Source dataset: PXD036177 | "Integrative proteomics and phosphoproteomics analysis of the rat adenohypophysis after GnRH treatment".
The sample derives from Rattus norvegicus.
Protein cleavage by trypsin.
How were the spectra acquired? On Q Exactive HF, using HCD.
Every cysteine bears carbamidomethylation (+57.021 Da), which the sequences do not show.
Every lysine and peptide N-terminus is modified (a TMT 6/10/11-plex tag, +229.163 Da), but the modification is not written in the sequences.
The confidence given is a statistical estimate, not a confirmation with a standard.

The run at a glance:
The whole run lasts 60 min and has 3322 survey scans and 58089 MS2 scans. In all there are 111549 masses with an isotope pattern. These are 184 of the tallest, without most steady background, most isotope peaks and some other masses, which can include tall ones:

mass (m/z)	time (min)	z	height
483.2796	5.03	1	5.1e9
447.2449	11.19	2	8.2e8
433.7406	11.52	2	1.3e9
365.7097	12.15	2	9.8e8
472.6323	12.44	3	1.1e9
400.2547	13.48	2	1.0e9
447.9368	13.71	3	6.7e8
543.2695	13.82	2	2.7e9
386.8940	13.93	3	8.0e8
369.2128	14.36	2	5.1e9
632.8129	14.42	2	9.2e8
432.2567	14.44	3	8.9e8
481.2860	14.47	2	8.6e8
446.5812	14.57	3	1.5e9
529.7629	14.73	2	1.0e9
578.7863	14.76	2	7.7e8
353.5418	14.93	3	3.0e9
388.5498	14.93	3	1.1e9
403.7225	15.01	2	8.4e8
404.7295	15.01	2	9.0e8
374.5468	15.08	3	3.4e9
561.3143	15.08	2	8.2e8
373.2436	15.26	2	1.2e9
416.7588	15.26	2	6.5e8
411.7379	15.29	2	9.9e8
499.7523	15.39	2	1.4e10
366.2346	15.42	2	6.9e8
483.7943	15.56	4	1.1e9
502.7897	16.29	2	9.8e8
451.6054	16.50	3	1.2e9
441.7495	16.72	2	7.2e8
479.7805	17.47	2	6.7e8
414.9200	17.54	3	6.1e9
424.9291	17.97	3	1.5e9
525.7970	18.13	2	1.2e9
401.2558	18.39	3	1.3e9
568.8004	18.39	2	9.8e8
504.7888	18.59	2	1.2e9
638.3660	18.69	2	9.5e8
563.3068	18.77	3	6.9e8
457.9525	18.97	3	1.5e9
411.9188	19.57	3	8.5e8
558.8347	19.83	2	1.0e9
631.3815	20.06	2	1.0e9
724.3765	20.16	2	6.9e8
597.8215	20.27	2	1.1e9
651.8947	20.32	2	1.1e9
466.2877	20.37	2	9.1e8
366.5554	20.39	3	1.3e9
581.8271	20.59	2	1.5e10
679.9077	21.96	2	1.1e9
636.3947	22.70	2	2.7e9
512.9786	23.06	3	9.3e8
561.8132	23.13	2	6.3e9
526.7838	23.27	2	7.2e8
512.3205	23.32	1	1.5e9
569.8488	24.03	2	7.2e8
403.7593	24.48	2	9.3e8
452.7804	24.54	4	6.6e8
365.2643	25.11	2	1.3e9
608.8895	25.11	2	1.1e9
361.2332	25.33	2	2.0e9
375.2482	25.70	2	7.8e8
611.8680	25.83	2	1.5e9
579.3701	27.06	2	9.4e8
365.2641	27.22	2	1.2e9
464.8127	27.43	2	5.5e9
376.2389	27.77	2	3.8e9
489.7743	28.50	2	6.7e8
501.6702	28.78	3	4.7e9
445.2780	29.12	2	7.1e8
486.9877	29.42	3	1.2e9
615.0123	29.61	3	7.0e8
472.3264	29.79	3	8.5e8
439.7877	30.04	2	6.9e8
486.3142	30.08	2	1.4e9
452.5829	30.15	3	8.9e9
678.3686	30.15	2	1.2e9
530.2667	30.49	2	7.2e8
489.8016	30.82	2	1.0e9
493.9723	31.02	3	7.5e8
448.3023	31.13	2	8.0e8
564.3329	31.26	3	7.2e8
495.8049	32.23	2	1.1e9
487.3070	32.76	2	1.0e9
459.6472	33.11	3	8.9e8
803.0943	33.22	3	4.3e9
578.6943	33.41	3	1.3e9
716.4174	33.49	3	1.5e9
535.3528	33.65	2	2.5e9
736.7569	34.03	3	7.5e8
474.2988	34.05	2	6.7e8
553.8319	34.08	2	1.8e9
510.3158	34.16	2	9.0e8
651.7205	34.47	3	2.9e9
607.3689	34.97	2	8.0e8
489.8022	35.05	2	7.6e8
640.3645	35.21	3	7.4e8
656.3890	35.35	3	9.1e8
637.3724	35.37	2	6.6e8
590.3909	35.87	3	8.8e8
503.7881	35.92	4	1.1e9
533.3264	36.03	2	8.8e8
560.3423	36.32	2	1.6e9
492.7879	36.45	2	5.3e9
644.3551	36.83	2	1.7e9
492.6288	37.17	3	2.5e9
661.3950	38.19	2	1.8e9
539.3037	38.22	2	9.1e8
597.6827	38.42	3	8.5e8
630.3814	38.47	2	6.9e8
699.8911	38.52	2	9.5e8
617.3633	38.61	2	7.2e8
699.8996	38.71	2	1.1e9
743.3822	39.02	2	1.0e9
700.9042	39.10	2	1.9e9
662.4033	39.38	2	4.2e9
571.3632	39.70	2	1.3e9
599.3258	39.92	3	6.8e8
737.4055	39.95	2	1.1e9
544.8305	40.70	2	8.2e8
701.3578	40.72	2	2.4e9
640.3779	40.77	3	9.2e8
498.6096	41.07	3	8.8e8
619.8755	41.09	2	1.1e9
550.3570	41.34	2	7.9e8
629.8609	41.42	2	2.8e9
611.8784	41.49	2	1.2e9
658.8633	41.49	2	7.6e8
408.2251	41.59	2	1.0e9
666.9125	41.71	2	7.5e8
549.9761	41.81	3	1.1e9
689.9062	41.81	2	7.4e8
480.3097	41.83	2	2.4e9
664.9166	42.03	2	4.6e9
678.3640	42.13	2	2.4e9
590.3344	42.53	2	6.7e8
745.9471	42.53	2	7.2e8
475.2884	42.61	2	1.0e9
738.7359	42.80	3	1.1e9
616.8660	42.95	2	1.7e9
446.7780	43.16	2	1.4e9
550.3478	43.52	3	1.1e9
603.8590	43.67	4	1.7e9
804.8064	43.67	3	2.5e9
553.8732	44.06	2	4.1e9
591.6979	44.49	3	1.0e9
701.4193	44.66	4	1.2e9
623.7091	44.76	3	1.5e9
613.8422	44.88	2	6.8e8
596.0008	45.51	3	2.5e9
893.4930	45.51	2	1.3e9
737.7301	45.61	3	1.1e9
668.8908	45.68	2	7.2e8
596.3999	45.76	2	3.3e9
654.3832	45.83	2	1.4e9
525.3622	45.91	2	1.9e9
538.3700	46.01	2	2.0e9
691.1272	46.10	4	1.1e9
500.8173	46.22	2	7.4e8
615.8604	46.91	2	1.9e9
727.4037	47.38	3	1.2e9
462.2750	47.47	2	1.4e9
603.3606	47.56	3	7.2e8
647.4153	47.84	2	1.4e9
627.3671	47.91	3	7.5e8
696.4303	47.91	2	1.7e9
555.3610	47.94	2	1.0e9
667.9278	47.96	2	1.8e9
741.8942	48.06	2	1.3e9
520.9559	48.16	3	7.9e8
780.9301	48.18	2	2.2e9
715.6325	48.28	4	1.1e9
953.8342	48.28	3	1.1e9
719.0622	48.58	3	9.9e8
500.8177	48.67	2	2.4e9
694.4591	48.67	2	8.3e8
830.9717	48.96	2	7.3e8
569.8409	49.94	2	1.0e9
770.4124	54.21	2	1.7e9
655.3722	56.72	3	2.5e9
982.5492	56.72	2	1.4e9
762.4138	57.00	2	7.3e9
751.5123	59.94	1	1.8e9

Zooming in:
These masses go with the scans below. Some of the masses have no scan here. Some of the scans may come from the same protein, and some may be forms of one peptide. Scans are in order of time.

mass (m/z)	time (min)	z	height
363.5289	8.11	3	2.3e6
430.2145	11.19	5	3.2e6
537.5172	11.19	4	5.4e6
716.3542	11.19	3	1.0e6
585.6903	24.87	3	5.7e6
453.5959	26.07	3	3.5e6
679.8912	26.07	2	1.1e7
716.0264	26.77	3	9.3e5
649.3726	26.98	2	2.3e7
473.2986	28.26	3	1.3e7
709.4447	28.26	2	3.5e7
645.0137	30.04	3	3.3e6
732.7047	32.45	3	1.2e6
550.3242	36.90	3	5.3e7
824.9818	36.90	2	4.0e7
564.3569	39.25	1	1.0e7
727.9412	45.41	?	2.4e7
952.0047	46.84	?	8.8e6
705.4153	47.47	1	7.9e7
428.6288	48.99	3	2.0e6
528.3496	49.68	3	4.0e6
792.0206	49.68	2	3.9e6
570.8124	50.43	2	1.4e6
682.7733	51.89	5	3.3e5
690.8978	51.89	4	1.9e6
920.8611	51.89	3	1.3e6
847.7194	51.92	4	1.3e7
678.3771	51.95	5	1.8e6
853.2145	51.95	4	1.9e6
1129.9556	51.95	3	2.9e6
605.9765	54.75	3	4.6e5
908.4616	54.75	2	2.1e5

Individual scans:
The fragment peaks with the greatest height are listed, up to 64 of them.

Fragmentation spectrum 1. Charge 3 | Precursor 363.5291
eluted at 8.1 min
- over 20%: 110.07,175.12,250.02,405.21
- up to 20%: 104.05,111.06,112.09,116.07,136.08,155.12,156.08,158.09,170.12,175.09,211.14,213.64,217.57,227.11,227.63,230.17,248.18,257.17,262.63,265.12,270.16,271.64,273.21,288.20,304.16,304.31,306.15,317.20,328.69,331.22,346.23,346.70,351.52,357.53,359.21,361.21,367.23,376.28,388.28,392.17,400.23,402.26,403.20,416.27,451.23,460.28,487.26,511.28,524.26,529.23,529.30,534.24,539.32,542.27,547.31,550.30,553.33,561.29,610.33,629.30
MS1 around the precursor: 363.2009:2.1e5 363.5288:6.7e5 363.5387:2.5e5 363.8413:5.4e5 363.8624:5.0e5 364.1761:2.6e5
Putative peptide: MVSHTER, near certain, 99%
Ions assigned: 104.05 M immonium; 110.07 H immonium; 112.09 R-17 immonium; 158.09 y1-17; 175.12 y1; 230.17 whole tag; 262.63 y4-18^2+; 271.64 y4^2+; 304.16 y2; 306.15 y5-18^2+; 357.53 parent-18^3+; 361.21 b1; 405.21 y3; 460.28 b2; 524.26 y4-18; 529.30 b3-18; 542.27 y4; 547.31 b3; 629.30 y5

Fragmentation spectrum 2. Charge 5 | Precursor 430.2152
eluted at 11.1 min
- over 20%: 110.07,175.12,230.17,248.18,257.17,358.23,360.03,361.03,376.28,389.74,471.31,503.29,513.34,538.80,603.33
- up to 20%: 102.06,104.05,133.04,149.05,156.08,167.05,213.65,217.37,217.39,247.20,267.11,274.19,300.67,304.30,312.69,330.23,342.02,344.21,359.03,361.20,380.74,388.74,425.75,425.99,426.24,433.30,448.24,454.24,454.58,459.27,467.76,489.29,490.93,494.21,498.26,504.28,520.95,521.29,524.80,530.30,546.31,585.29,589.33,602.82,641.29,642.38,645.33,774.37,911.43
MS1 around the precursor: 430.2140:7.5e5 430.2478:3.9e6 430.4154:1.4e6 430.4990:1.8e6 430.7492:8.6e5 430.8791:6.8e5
Putative peptide: QLVMNHM(ox)HHEDQQVR, toss-up, 50%; QLVM(ox)NHMHHEDQQVR, toss-up, 45%
Ions assigned (best match): 102.06 E immonium; 104.05 M immonium; 110.07 H immonium; 175.12 y1; 230.17 whole tag; 274.19 y2; 330.23 a1; 358.23 b1; 467.76 b6-18^2+; 471.31 b2; 530.30 y4; 645.33 y5; 774.37 y6; 911.43 y7

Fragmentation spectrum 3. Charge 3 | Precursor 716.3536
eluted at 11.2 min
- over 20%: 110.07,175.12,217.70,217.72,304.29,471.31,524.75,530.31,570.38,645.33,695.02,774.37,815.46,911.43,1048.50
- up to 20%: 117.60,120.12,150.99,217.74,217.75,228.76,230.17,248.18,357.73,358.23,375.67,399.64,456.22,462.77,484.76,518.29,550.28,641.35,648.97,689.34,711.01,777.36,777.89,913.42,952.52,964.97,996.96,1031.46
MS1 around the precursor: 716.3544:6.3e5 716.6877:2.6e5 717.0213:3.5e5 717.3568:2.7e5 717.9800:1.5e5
Putative peptide: QLVMNHM(ox)HHEDQQVR, very likely, 90%; QLVM(ox)NHMHHEDQQVR, long shot, 10%
Ions assigned (best match): 110.07 H immonium; 175.12 y1; 230.17 whole tag; 358.23 b1; 456.22 y7^2+; 471.31 b2; 524.75 y8^2+; 530.31 y4; 550.28 b7^2+; 570.38 b3; 645.33 y5; 695.02 parent-64^3+; 774.37 y6; 815.46 b5; 911.43 y7; 952.52 b6; 1031.46 y8-17; 1048.50 y8

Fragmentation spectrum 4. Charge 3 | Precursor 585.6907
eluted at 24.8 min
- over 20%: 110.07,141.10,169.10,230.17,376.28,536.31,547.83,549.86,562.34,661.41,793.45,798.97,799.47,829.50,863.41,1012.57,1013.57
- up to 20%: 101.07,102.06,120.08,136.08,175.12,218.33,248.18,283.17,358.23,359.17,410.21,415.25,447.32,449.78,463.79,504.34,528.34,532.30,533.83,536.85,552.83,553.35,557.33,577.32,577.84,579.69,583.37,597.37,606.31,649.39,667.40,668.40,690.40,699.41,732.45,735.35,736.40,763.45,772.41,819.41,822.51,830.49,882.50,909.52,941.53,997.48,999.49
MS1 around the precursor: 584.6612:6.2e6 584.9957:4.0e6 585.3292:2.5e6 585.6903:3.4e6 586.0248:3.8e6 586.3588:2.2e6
Putative peptide: LTRPAASPAVGEK, very likely, 90%
Ions assigned: 102.06 E immonium; 230.17 whole tag; 376.28 y1; 415.25 y6^2+; 463.79 b7^2+; 547.83 b9^2+; 562.34 y3; 579.69 parent-18^3+; 583.37 b3-17; 597.37 b10^2+; 661.41 y4; 690.40 b12^2+; 732.45 y5; 822.51 b6-17; 829.50 y6

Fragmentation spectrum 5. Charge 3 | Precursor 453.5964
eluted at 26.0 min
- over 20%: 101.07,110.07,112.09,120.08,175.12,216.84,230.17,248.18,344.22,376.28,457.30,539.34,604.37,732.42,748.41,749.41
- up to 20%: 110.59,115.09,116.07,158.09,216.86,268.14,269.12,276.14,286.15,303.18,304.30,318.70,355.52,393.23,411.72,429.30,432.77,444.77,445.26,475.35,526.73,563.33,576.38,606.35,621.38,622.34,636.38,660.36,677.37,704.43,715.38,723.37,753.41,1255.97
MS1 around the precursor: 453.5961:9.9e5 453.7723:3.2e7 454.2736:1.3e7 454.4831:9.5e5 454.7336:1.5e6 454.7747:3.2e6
Putative peptide: YTAGTPYK, very likely, 90%
Ions assigned: 230.17 whole tag; 318.70 y3^2+; 376.28 y1; 393.23 b1; 539.34 y2; 622.34 b4; 636.38 y3; 723.37 b5

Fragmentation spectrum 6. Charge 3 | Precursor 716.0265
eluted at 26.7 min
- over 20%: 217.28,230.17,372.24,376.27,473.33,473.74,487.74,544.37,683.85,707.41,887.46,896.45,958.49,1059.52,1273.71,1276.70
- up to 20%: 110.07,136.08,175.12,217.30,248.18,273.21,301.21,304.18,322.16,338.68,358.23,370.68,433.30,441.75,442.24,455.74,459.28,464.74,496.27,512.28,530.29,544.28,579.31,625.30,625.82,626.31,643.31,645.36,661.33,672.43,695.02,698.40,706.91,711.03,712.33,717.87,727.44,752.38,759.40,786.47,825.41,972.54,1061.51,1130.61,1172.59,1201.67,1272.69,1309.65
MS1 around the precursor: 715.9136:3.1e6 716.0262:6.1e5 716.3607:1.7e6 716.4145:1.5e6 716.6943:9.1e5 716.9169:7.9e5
Putative peptide: HEM(ox)PPHIYAISESAYR, near certain, 99%
Ions assigned: 110.07 H immonium; 136.08 Y immonium; 175.12 y1; 230.17 whole tag; 322.16 b3^2+; 370.68 b4^2+; 487.74 b6^2+; 496.27 b2; 544.28 b7^2+; 625.30 y5; 625.82 b8^2+; 626.31 b8^2+ isotope; 643.31 b3; 661.33 b9^2+; 712.33 y6; 717.87 b10^2+; 752.38 y13^2+; 825.41 y7; 896.45 y8; 1059.52 y9; 1172.59 y10; 1309.65 y11
Probably mixed in: AASWNQAPK, 2+, precursor 715.91. Ions: 372.24 b2; 376.27 y1; 459.28 b3; 473.33 y2; 544.37 y3; 645.36 b4; 759.40 b5; 786.47 y5; 887.46 b6; 958.49 b7; 1130.61 y8

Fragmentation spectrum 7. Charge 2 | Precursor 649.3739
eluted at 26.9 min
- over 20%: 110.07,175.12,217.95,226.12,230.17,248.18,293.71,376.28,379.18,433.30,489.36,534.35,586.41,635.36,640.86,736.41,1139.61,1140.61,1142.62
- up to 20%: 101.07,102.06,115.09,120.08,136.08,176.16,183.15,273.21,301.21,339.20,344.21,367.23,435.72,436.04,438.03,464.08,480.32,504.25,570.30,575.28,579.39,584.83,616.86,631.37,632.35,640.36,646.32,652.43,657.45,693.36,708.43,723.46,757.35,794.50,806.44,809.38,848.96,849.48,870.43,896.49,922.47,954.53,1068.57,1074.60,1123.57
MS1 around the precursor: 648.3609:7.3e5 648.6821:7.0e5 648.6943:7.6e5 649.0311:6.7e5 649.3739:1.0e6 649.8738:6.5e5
Putative peptide: NCAAYLK, near certain, 99%
Ions assigned: 136.08 Y immonium; 230.17 whole tag; 344.21 b1; 376.28 y1; 489.36 y2; 504.25 b2; 575.28 b3; 640.86 parent-17^2+; 646.32 b4; 652.43 y3; 723.46 y4; 794.50 y5; 809.38 b5; 922.47 b6; 954.53 y6

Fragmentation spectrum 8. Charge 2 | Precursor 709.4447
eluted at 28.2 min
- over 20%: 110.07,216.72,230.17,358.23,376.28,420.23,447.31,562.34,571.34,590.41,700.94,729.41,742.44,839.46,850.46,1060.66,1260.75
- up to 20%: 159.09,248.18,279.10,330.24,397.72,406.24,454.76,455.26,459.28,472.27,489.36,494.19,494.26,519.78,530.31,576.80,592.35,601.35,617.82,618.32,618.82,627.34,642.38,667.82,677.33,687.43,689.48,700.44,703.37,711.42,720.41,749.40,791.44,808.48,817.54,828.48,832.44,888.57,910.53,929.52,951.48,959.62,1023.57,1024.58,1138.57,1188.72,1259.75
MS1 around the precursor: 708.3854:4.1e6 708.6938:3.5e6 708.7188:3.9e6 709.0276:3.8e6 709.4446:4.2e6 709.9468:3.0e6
Putative peptide: QTAAQVTLK, near certain, 99%
Ions assigned: 230.17 whole tag; 330.24 a1; 358.23 b1; 376.28 y1; 459.28 b2; 489.36 y2; 530.31 b3; 590.41 y3; 601.35 b4; 689.48 y4; 700.44 parent-18^2+; 700.94 parent-17^2+; 729.41 b5; 817.54 y5; 828.48 b6; 888.57 y6; 929.52 b7; 959.62 y7; 1060.66 y8
Probably mixed in: QYVETHWCAQSEK, 3+, precursor 708.69. Ions: 592.35 y3; 720.41 y4; 749.40 b4; 791.44 y5; 850.46 b5; 951.48 y6

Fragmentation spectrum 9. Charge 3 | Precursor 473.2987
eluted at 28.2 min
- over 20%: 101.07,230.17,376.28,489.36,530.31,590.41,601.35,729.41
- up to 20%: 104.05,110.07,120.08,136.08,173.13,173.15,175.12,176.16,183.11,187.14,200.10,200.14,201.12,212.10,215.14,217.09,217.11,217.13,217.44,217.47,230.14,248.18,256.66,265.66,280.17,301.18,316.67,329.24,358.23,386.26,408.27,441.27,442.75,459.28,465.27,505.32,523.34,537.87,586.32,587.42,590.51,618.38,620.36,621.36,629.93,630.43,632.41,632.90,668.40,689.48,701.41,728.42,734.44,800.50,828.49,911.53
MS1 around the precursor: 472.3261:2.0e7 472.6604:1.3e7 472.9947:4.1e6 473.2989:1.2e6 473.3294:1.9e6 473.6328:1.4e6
Same neutral mass as scan 8, in a different charge state and at about the same time. Recurring here: scan 8's b3, b4, b5, b6, y1, y2, y3 and y4.
Putative peptide: QTAAQVTLK, near certain, 99%
Ions assigned: 101.07 Q immonium; 173.13 int(VT-28); 183.11 int(VT-18); 187.14 int(TL-28); 200.10 int(AQ); 201.12 int(VT); 215.14 int(TL); 230.17 whole tag; 358.23 b1; 376.28 y1; 441.27 b2-18; 459.28 b2; 489.36 y2; 530.31 b3; 590.41 y3; 601.35 b4; 689.48 y4; 701.41 a5; 729.41 b5; 828.49 b6

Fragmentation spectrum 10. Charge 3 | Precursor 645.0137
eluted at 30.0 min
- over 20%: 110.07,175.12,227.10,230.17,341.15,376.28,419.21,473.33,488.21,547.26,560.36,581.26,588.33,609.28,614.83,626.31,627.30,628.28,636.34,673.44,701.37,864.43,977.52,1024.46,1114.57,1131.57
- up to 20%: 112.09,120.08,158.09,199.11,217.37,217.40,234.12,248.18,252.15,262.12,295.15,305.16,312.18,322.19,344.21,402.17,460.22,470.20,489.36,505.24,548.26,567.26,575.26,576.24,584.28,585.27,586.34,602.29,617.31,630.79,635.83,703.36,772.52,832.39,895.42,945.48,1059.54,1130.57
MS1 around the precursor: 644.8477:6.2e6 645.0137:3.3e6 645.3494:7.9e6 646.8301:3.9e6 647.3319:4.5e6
Putative peptide: CVQYDEHVISPK, near certain, 99%
Ions assigned: 110.07 H immonium; 230.17 whole tag; 376.28 y1; 473.33 y2; 560.36 y3; 581.26 b7^2+; 630.79 b8^2+; 673.44 y4; 772.52 y5; 895.42 b5; 1024.46 b6

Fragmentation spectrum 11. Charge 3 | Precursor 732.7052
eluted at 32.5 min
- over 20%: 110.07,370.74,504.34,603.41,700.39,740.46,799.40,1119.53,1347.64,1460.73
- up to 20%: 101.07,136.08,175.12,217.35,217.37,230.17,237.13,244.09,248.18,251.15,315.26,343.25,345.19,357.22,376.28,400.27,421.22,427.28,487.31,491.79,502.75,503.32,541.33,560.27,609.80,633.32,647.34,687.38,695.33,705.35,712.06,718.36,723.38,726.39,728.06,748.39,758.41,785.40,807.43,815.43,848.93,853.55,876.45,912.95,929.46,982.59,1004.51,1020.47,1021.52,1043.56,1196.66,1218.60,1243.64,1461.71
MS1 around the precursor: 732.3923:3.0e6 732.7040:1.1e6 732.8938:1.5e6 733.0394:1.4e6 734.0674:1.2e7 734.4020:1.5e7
Putative peptide: ITTFDSSGNVEEVCRPR, very likely, 90%
Ions assigned: 175.12 y1; 230.17 whole tag; 315.26 a1; 343.25 b1; 687.38 y5; 695.33 y12^2+; 799.40 y6-17; 807.43 b5

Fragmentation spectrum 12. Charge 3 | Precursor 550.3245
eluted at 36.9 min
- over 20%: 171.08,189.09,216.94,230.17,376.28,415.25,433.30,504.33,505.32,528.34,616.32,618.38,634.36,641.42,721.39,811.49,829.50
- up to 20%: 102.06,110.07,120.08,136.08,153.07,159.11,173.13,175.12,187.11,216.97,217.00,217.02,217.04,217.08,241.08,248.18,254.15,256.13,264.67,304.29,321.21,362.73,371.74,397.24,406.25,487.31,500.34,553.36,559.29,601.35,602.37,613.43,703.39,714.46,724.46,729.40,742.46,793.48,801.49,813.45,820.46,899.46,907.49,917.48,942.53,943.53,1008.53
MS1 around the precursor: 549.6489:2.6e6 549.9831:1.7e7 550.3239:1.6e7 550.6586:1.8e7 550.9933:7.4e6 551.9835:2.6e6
Putative peptide: GQLLTSVSEEK, near certain, 99%
Ions assigned: 102.06 E immonium; 159.11 int(SV-28); 171.08 int(TS-18); 187.11 int(SV); 189.09 int(TS); 217.08 int(SE); 230.17 whole tag; 376.28 y1; 397.24 b2-18; 415.25 b2; 487.31 y2-18; 500.34 a3; 505.32 y2; 528.34 b3; 613.43 a4; 634.36 y3; 641.42 b4; 703.39 y4-18; 721.39 y4; 724.46 b5-18; 742.46 b5; 811.49 b6-18; 820.46 y5; 829.50 b6; 907.49 y6; 1008.53 y7

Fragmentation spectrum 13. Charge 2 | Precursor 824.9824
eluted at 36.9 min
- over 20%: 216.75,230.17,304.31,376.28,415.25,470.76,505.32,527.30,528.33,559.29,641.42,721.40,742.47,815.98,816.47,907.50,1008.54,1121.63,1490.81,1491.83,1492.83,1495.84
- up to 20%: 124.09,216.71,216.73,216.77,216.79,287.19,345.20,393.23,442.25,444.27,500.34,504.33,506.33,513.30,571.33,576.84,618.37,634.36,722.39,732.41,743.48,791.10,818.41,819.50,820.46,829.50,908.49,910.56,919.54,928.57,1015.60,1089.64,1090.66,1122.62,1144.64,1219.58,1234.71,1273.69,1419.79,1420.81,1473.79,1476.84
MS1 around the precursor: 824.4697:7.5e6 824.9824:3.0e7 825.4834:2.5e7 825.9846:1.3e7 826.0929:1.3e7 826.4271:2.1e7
The same neutral mass as scan 12, in a different charge state and at about the same time. Shared peaks include scan 12's b6, y1, y2, y3, y4, y5, y6 and y7.
Putative peptide: GQLLTSVSEEK, near certain, 99%
Ions assigned: 230.17 whole tag; 287.19 b1; 376.28 y1; 415.25 b2; 500.34 a3; 505.32 y2; 528.33 b3; 634.36 y3; 641.42 b4; 721.40 y4; 742.47 b5; 815.98 parent-18^2+; 816.47 parent-17^2+; 820.46 y5; 829.50 b6; 907.50 y6; 910.56 b7-18; 928.57 b7; 1008.54 y7; 1015.60 b8; 1121.63 y8; 1144.64 b9; 1234.71 y9; 1273.69 b10

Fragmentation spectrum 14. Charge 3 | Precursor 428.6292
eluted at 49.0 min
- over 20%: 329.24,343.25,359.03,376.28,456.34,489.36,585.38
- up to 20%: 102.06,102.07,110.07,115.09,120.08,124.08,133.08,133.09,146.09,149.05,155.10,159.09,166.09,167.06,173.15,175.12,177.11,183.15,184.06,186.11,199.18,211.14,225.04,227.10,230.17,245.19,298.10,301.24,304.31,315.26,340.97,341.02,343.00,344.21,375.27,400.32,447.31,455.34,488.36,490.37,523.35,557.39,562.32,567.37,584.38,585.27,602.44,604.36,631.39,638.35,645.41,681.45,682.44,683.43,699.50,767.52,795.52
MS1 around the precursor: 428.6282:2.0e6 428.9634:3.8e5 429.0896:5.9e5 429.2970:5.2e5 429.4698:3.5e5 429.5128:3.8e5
Putative peptide: LLEPLLK, likely, 70%; LIEPLIK, long shot, 15%
Ions assigned (best match): 102.06 E immonium; 183.15 int(PL-28); 211.14 int(PL); 227.10 int(EP); 230.17 whole tag; 245.19 y2^2+; 315.26 a1; 343.25 b1; 376.28 y1; 456.34 b2; 489.36 y2; 557.39 a3; 567.37 b3-18; 585.38 b3; 602.44 y3; 682.44 b4; 699.50 y4; 767.52 a5; 795.52 b5

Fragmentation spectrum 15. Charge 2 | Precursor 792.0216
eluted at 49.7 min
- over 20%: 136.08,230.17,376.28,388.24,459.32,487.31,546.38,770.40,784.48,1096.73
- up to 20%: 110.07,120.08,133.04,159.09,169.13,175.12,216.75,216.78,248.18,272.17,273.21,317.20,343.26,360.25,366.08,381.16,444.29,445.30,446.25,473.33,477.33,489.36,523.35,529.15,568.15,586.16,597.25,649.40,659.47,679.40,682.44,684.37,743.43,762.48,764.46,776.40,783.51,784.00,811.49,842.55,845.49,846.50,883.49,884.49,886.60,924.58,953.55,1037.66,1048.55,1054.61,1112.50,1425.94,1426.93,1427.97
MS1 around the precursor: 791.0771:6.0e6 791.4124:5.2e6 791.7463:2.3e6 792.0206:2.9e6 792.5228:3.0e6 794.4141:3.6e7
Putative peptide: SAVPLNLIGLK, near certain, 99%
Ions assigned: 230.17 whole tag; 317.20 b1; 360.25 a2; 376.28 y1; 388.24 b2; 459.32 a3; 487.31 b3; 489.36 y2; 546.38 y3; 659.47 y4; 783.51 parent-17^2+; 811.49 b6; 886.60 y6; 924.58 b7; 1037.66 b8; 1096.73 y8

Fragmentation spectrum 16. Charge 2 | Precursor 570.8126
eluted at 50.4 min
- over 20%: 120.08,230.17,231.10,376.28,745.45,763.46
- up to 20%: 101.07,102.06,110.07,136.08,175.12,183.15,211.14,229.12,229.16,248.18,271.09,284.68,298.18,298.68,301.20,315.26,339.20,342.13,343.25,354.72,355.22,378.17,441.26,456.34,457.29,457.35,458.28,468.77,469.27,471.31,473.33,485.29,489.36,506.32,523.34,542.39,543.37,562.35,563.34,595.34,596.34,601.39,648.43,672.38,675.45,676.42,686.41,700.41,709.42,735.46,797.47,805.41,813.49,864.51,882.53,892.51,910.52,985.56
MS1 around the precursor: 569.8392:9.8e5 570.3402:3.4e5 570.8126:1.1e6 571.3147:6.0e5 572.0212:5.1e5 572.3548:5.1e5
Putative peptide: IYGISFPD, near certain, 99%
Ions assigned: 120.08 F immonium; 136.08 Y immonium; 230.17 whole tag; 231.10 y2; 315.26 a1; 343.25 b1; 378.17 y3; 506.32 b2; 563.34 b3; 648.43 a4; 676.42 b4; 735.46 a5; 745.45 b5-18; 763.46 b5; 882.53 a6; 892.51 b6-18; 910.52 b6

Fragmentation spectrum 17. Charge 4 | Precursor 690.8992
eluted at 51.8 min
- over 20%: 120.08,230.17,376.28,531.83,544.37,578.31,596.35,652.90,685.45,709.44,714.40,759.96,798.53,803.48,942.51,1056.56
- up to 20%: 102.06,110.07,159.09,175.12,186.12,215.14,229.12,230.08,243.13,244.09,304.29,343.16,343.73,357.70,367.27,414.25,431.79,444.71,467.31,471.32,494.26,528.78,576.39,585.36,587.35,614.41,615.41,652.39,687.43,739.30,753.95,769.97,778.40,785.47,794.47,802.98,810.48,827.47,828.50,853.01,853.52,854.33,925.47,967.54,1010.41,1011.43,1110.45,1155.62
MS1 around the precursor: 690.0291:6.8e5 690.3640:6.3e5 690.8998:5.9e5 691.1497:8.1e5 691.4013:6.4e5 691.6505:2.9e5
Putative peptide: LQNELDNVSTLLEEAEKK, near certain, 99%
Ions assigned: 102.06 E immonium; 215.14 int(TL); 229.12 int(LD); 230.08 int(DN); 230.17 whole tag; 243.13 int(EL); 244.09 int(NE); 343.16 int(LDN); 367.27 y2^2+; 376.28 y1; 431.79 y3^2+; 467.31 y4^2+; 471.32 b2; 531.83 y5^2+; 585.36 b3; 587.35 y6-18^2+; 596.35 y6^2+; 652.90 y7^2+; 709.44 y8^2+; 714.40 b4; 759.96 y9^2+; 794.47 y10-18^2+; 803.48 y10^2+; 827.47 b5; 853.01 y11^2+; 925.47 b6-17; 942.51 b6; 967.54 y13^2+; 1056.56 b7; 1155.62 b8

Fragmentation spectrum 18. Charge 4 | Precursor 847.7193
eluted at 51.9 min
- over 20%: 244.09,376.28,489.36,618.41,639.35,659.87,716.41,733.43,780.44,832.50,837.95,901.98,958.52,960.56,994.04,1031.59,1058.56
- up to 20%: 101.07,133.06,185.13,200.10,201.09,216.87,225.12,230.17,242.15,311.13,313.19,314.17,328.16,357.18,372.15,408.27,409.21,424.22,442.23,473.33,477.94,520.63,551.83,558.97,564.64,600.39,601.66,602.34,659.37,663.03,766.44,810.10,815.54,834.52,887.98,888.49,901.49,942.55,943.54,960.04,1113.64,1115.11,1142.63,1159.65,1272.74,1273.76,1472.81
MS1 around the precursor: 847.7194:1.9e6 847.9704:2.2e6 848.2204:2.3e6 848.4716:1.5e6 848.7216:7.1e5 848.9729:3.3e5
Putative peptide: KLDGETTDLQDQIAELQAQVDELK, near certain, 99%
Ions assigned: 101.07 Q immonium; 185.13 int(IA); 200.10 int(QA); 201.09 int(AE); 230.17 whole tag; 242.15 int(LQ); 244.09 int(QD); 313.19 int(QIA); 314.17 int(IAE); 328.16 int(QAQ); 357.18 int(DLQ); 372.15 int(QDQ); 376.28 y1; 408.27 b3^2+; 442.23 int(QIAE); 489.36 y2; 551.83 b6^2+; 600.39 y3-18; 618.41 y3; 659.87 b8^2+; 716.41 b9^2+; 733.43 y4; 780.44 b10^2+; 815.54 b3; 832.50 y5; 837.95 b11^2+; 901.98 b12^2+; 942.55 y6-18; 943.54 y6-17; 958.52 b13^2+; 960.56 y6; 994.04 b14^2+; 1031.59 y7; 1058.56 b15^2+; 1115.11 b16^2+; 1142.63 y8-17; 1159.65 y8; 1272.74 y9; 1472.81 y11

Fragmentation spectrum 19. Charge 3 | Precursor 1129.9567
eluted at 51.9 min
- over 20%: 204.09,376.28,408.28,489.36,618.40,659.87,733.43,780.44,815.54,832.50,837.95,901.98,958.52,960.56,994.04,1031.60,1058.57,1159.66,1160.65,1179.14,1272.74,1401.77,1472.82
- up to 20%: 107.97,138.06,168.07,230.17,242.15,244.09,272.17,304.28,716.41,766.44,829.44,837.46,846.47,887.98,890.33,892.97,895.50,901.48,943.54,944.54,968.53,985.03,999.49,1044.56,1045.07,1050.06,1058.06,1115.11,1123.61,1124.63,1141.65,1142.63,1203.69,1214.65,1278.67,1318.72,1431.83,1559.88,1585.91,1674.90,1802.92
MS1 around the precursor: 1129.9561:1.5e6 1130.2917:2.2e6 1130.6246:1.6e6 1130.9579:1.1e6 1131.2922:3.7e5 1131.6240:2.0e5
The same neutral mass as scan 18, in a different charge state and at about the same time. Recurring here: scan 18's y3, y4, y5, y6, y7, y8, y9 and y11.
Putative peptide: KLDGETTDLQDQIAELQAQVDELK, near certain, 99%
Ions assigned: 230.17 whole tag; 242.15 int(LQ); 244.09 int(QD); 376.28 y1; 408.28 b3^2+; 489.36 y2; 618.40 y3; 659.87 b8^2+; 716.41 b9^2+; 733.43 y4; 780.44 b10^2+; 815.54 b3; 829.44 b11-17^2+; 832.50 y5; 837.95 b11^2+; 892.97 b12-18^2+; 901.98 b12^2+; 943.54 y6-17; 958.52 b13^2+; 960.56 y6; 985.03 b14-18^2+; 994.04 b14^2+; 1031.60 y7; 1050.06 b15-17^2+; 1058.57 b15^2+; 1115.11 b16^2+; 1141.65 y8-18; 1142.63 y8-17; 1159.66 y8; 1179.14 b17^2+; 1203.69 b7; 1214.65 b18^2+; 1272.74 y9; 1278.67 b19^2+; 1318.72 b8; 1401.77 y10; 1431.83 b9; 1472.82 y11; 1559.88 b10; 1585.91 y12; 1674.90 b11

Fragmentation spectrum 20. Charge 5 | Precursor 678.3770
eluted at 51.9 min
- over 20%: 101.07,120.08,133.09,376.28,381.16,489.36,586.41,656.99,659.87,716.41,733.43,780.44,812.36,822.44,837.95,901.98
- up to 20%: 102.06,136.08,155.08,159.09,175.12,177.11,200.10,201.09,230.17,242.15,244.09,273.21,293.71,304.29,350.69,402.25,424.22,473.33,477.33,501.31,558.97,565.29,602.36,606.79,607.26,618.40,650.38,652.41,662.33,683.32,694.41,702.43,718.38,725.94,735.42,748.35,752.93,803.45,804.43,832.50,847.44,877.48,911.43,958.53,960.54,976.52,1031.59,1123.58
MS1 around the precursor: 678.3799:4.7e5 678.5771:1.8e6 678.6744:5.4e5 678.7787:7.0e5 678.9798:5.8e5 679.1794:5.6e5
The same neutral mass as scan 19, in a different charge state and at about the same time. Shared peaks include that scan's b12^2+, b13^2+, y1, y2, y3, y4, y5 and y7.
Putative peptide: KLDGETTDLQDQIAELQAQVDELK, near certain, 99%
Ions assigned: 101.07 Q immonium; 102.06 E immonium; 200.10 int(QA); 201.09 int(AE); 230.17 whole tag; 242.15 int(LQ); 244.09 int(QD); 376.28 y1; 489.36 y2; 501.31 b5^2+; 602.36 b7^2+; 618.40 y3; 659.87 b8^2+; 716.41 b9^2+; 733.43 y4; 780.44 b10^2+; 832.50 y5; 837.95 b11^2+; 901.98 b12^2+; 958.53 b13^2+; 1031.59 y7

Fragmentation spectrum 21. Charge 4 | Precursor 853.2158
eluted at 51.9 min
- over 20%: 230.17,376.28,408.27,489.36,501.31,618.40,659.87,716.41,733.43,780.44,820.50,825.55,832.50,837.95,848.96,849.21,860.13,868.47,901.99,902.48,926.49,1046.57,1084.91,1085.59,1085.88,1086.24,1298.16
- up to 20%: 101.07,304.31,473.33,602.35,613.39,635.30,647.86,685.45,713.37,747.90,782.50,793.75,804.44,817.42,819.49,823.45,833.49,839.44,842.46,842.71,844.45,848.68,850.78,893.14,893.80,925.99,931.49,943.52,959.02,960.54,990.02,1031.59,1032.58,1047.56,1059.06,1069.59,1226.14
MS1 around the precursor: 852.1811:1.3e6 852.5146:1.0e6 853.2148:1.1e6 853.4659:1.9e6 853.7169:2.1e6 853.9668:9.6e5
Against scan 20, this peptide measures about 21.99 Da heavier. Recurring here: scan 20's b11^2+, b12^2+, y1, y2, y3, y4, y5 and y7.
Putative peptide: KLDGETTDLQDQIAELQAQVDELK and a sodium ion in place of a proton (+21.982 Da), position not fixed by the fragments, very likely, 90%
Ions assigned: 101.07 Q immonium; 230.17 whole tag; 376.28 y1; 408.27 b3^2+; 489.36 y2; 501.31 b5^2+; 602.35 b7^2+; 618.40 y3; 659.87 b8^2+; 716.41 b9^2+; 733.43 y4; 747.90 y11^2+; 780.44 b10^2+; 804.44 y12^2+; 832.50 y5; 837.95 b11^2+; 848.96 parent-17^4+; 849.21 parent-17^4+ isotope; 868.47 y13^2+; 901.99 b12^2+; 902.48 b12^2+ isotope; 925.99 y14^2+; 926.49 y14^2+ isotope; 943.52 y6-17; 960.54 y6; 990.02 y15^2+; 1031.59 y7; 1046.57 y16^2+; 1298.16 y21^2+

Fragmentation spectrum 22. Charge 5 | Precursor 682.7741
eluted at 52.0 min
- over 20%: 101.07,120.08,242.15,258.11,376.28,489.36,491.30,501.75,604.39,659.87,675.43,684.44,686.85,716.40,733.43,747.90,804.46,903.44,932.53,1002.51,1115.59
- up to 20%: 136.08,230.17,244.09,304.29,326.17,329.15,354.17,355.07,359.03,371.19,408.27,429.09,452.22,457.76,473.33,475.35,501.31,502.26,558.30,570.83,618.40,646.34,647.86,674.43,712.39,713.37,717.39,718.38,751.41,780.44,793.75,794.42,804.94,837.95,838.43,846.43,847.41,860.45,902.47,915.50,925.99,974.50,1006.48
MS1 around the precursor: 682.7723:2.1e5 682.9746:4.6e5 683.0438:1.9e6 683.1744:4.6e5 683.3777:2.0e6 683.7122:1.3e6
The same neutral mass as scan 21, in a different charge state and at about the same time. Recurring here: that scan's b10^2+, b11^2+, y1, y2, y3, y4, y11^2+ and y14^2+.
Putative peptide: KLDGETTDLQDQIAELQAQVDELK with a sodium ion in place of a proton (+21.982 Da); the site is not settled, very likely, 90%
Ions assigned: 101.07 Q immonium; 230.17 whole tag; 376.28 y1; 408.27 b3^2+; 489.36 y2; 501.31 b5^2+; 618.40 y3; 659.87 b8^2+; 712.39 y10^2+; 716.40 b9^2+; 733.43 y4; 747.90 y11^2+; 780.44 b10^2+; 837.95 b11^2+; 925.99 y14^2+

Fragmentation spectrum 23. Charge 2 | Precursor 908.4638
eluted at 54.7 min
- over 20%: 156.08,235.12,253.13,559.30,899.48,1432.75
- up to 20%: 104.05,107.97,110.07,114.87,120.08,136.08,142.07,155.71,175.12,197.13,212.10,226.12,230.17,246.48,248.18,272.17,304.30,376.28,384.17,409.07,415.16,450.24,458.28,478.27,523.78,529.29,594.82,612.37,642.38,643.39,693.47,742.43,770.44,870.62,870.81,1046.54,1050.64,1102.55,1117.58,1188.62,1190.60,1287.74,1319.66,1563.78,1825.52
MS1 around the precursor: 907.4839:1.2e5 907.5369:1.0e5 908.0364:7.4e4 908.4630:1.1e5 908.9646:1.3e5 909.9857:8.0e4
Putative peptide: GNQLQEFAAMLMPH, near certain, 99%
Ions assigned: 104.05 M immonium; 110.07 H immonium; 120.08 F immonium; 156.08 y1; 230.17 whole tag; 235.12 y2-18; 253.13 y2; 384.17 y3; 529.29 b3; 642.38 b4; 770.44 b5; 899.48 b6; 1046.54 b7; 1117.58 b8; 1188.62 b9; 1319.66 b10; 1432.75 b11; 1563.78 b12

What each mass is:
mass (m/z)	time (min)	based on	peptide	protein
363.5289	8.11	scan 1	MVSHTER	Ilf3
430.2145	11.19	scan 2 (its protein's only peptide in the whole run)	QLVMNHM(ox)HHEDQQVR (site uncertain)	Atp6v1h (rests on one peptide)
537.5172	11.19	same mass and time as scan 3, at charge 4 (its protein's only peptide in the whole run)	QLVMNHM(ox)HHEDQQVR (site uncertain)	Atp6v1h (rests on one peptide)
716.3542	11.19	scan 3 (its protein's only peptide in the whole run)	QLVMNHM(ox)HHEDQQVR (site uncertain)	Atp6v1h (rests on one peptide)
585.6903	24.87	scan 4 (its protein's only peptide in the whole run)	LTRPAASPAVGEK	Clasrp (rests on one peptide)
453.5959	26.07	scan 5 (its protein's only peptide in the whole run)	YTAGTPYK	Fam168a (rests on one peptide)
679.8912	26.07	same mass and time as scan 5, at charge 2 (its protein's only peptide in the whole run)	YTAGTPYK	Fam168a (rests on one peptide)
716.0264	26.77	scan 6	HEM(ox)PPHIYAISESAYR	a variant or close relative of Myh10
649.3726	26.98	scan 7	NCAAYLK	Myh10 (or a close relative)
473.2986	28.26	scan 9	QTAAQVTLK	Macroh2a2
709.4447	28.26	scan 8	QTAAQVTLK	Macroh2a2
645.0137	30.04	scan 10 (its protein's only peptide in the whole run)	CVQYDEHVISPK	Gmeb2 (rests on one peptide)
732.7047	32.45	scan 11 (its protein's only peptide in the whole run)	ITTFDSSGNVEEVCRPR	Tulp4 (rests on one peptide)
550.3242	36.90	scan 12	GQLLTSVSEEK	Pdyn
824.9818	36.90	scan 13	GQLLTSVSEEK	Pdyn
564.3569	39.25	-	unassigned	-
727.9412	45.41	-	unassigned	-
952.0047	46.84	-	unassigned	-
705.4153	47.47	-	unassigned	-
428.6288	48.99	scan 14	LLEPLLK (I or L uncertain)	Pdyn (or a close relative)
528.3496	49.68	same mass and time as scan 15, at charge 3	SAVPLNLIGLK	Psat1
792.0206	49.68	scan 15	SAVPLNLIGLK	Psat1
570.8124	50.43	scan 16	IYGISFPD	Tars1
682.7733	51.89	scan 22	KLDGETTDLQDQIAELQAQVDELK and a sodium ion in place of a proton (+21.982 Da), position not fixed by the fragments	Myh10
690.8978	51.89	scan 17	LQNELDNVSTLLEEAEKK	Myh10
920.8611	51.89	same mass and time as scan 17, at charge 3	LQNELDNVSTLLEEAEKK	Myh10
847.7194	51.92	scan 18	KLDGETTDLQDQIAELQAQVDELK	Myh10
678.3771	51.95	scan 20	KLDGETTDLQDQIAELQAQVDELK	Myh10
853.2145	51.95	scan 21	KLDGETTDLQDQIAELQAQVDELK + a sodium ion in place of a proton (+21.982 Da) (site open)	Myh10
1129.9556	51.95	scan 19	KLDGETTDLQDQIAELQAQVDELK	Myh10
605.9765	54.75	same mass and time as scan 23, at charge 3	GNQLQEFAAMLMPH	Cops4
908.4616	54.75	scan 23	GNQLQEFAAMLMPH	Cops4

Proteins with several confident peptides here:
- Scans 6, 7, 17, 18, 19, 20, 21 and 22: 4 peptides of Myosin-10 (Myh10, Q9JLT0) or of its close relatives.
- Scans 12, 13 and 14: 2 peptides of Proenkephalin-B (Pdyn, P06300). These scans cover residues 99-105 and 110-120 of its 248 residues. 1 of the peptides could also come from a close relative.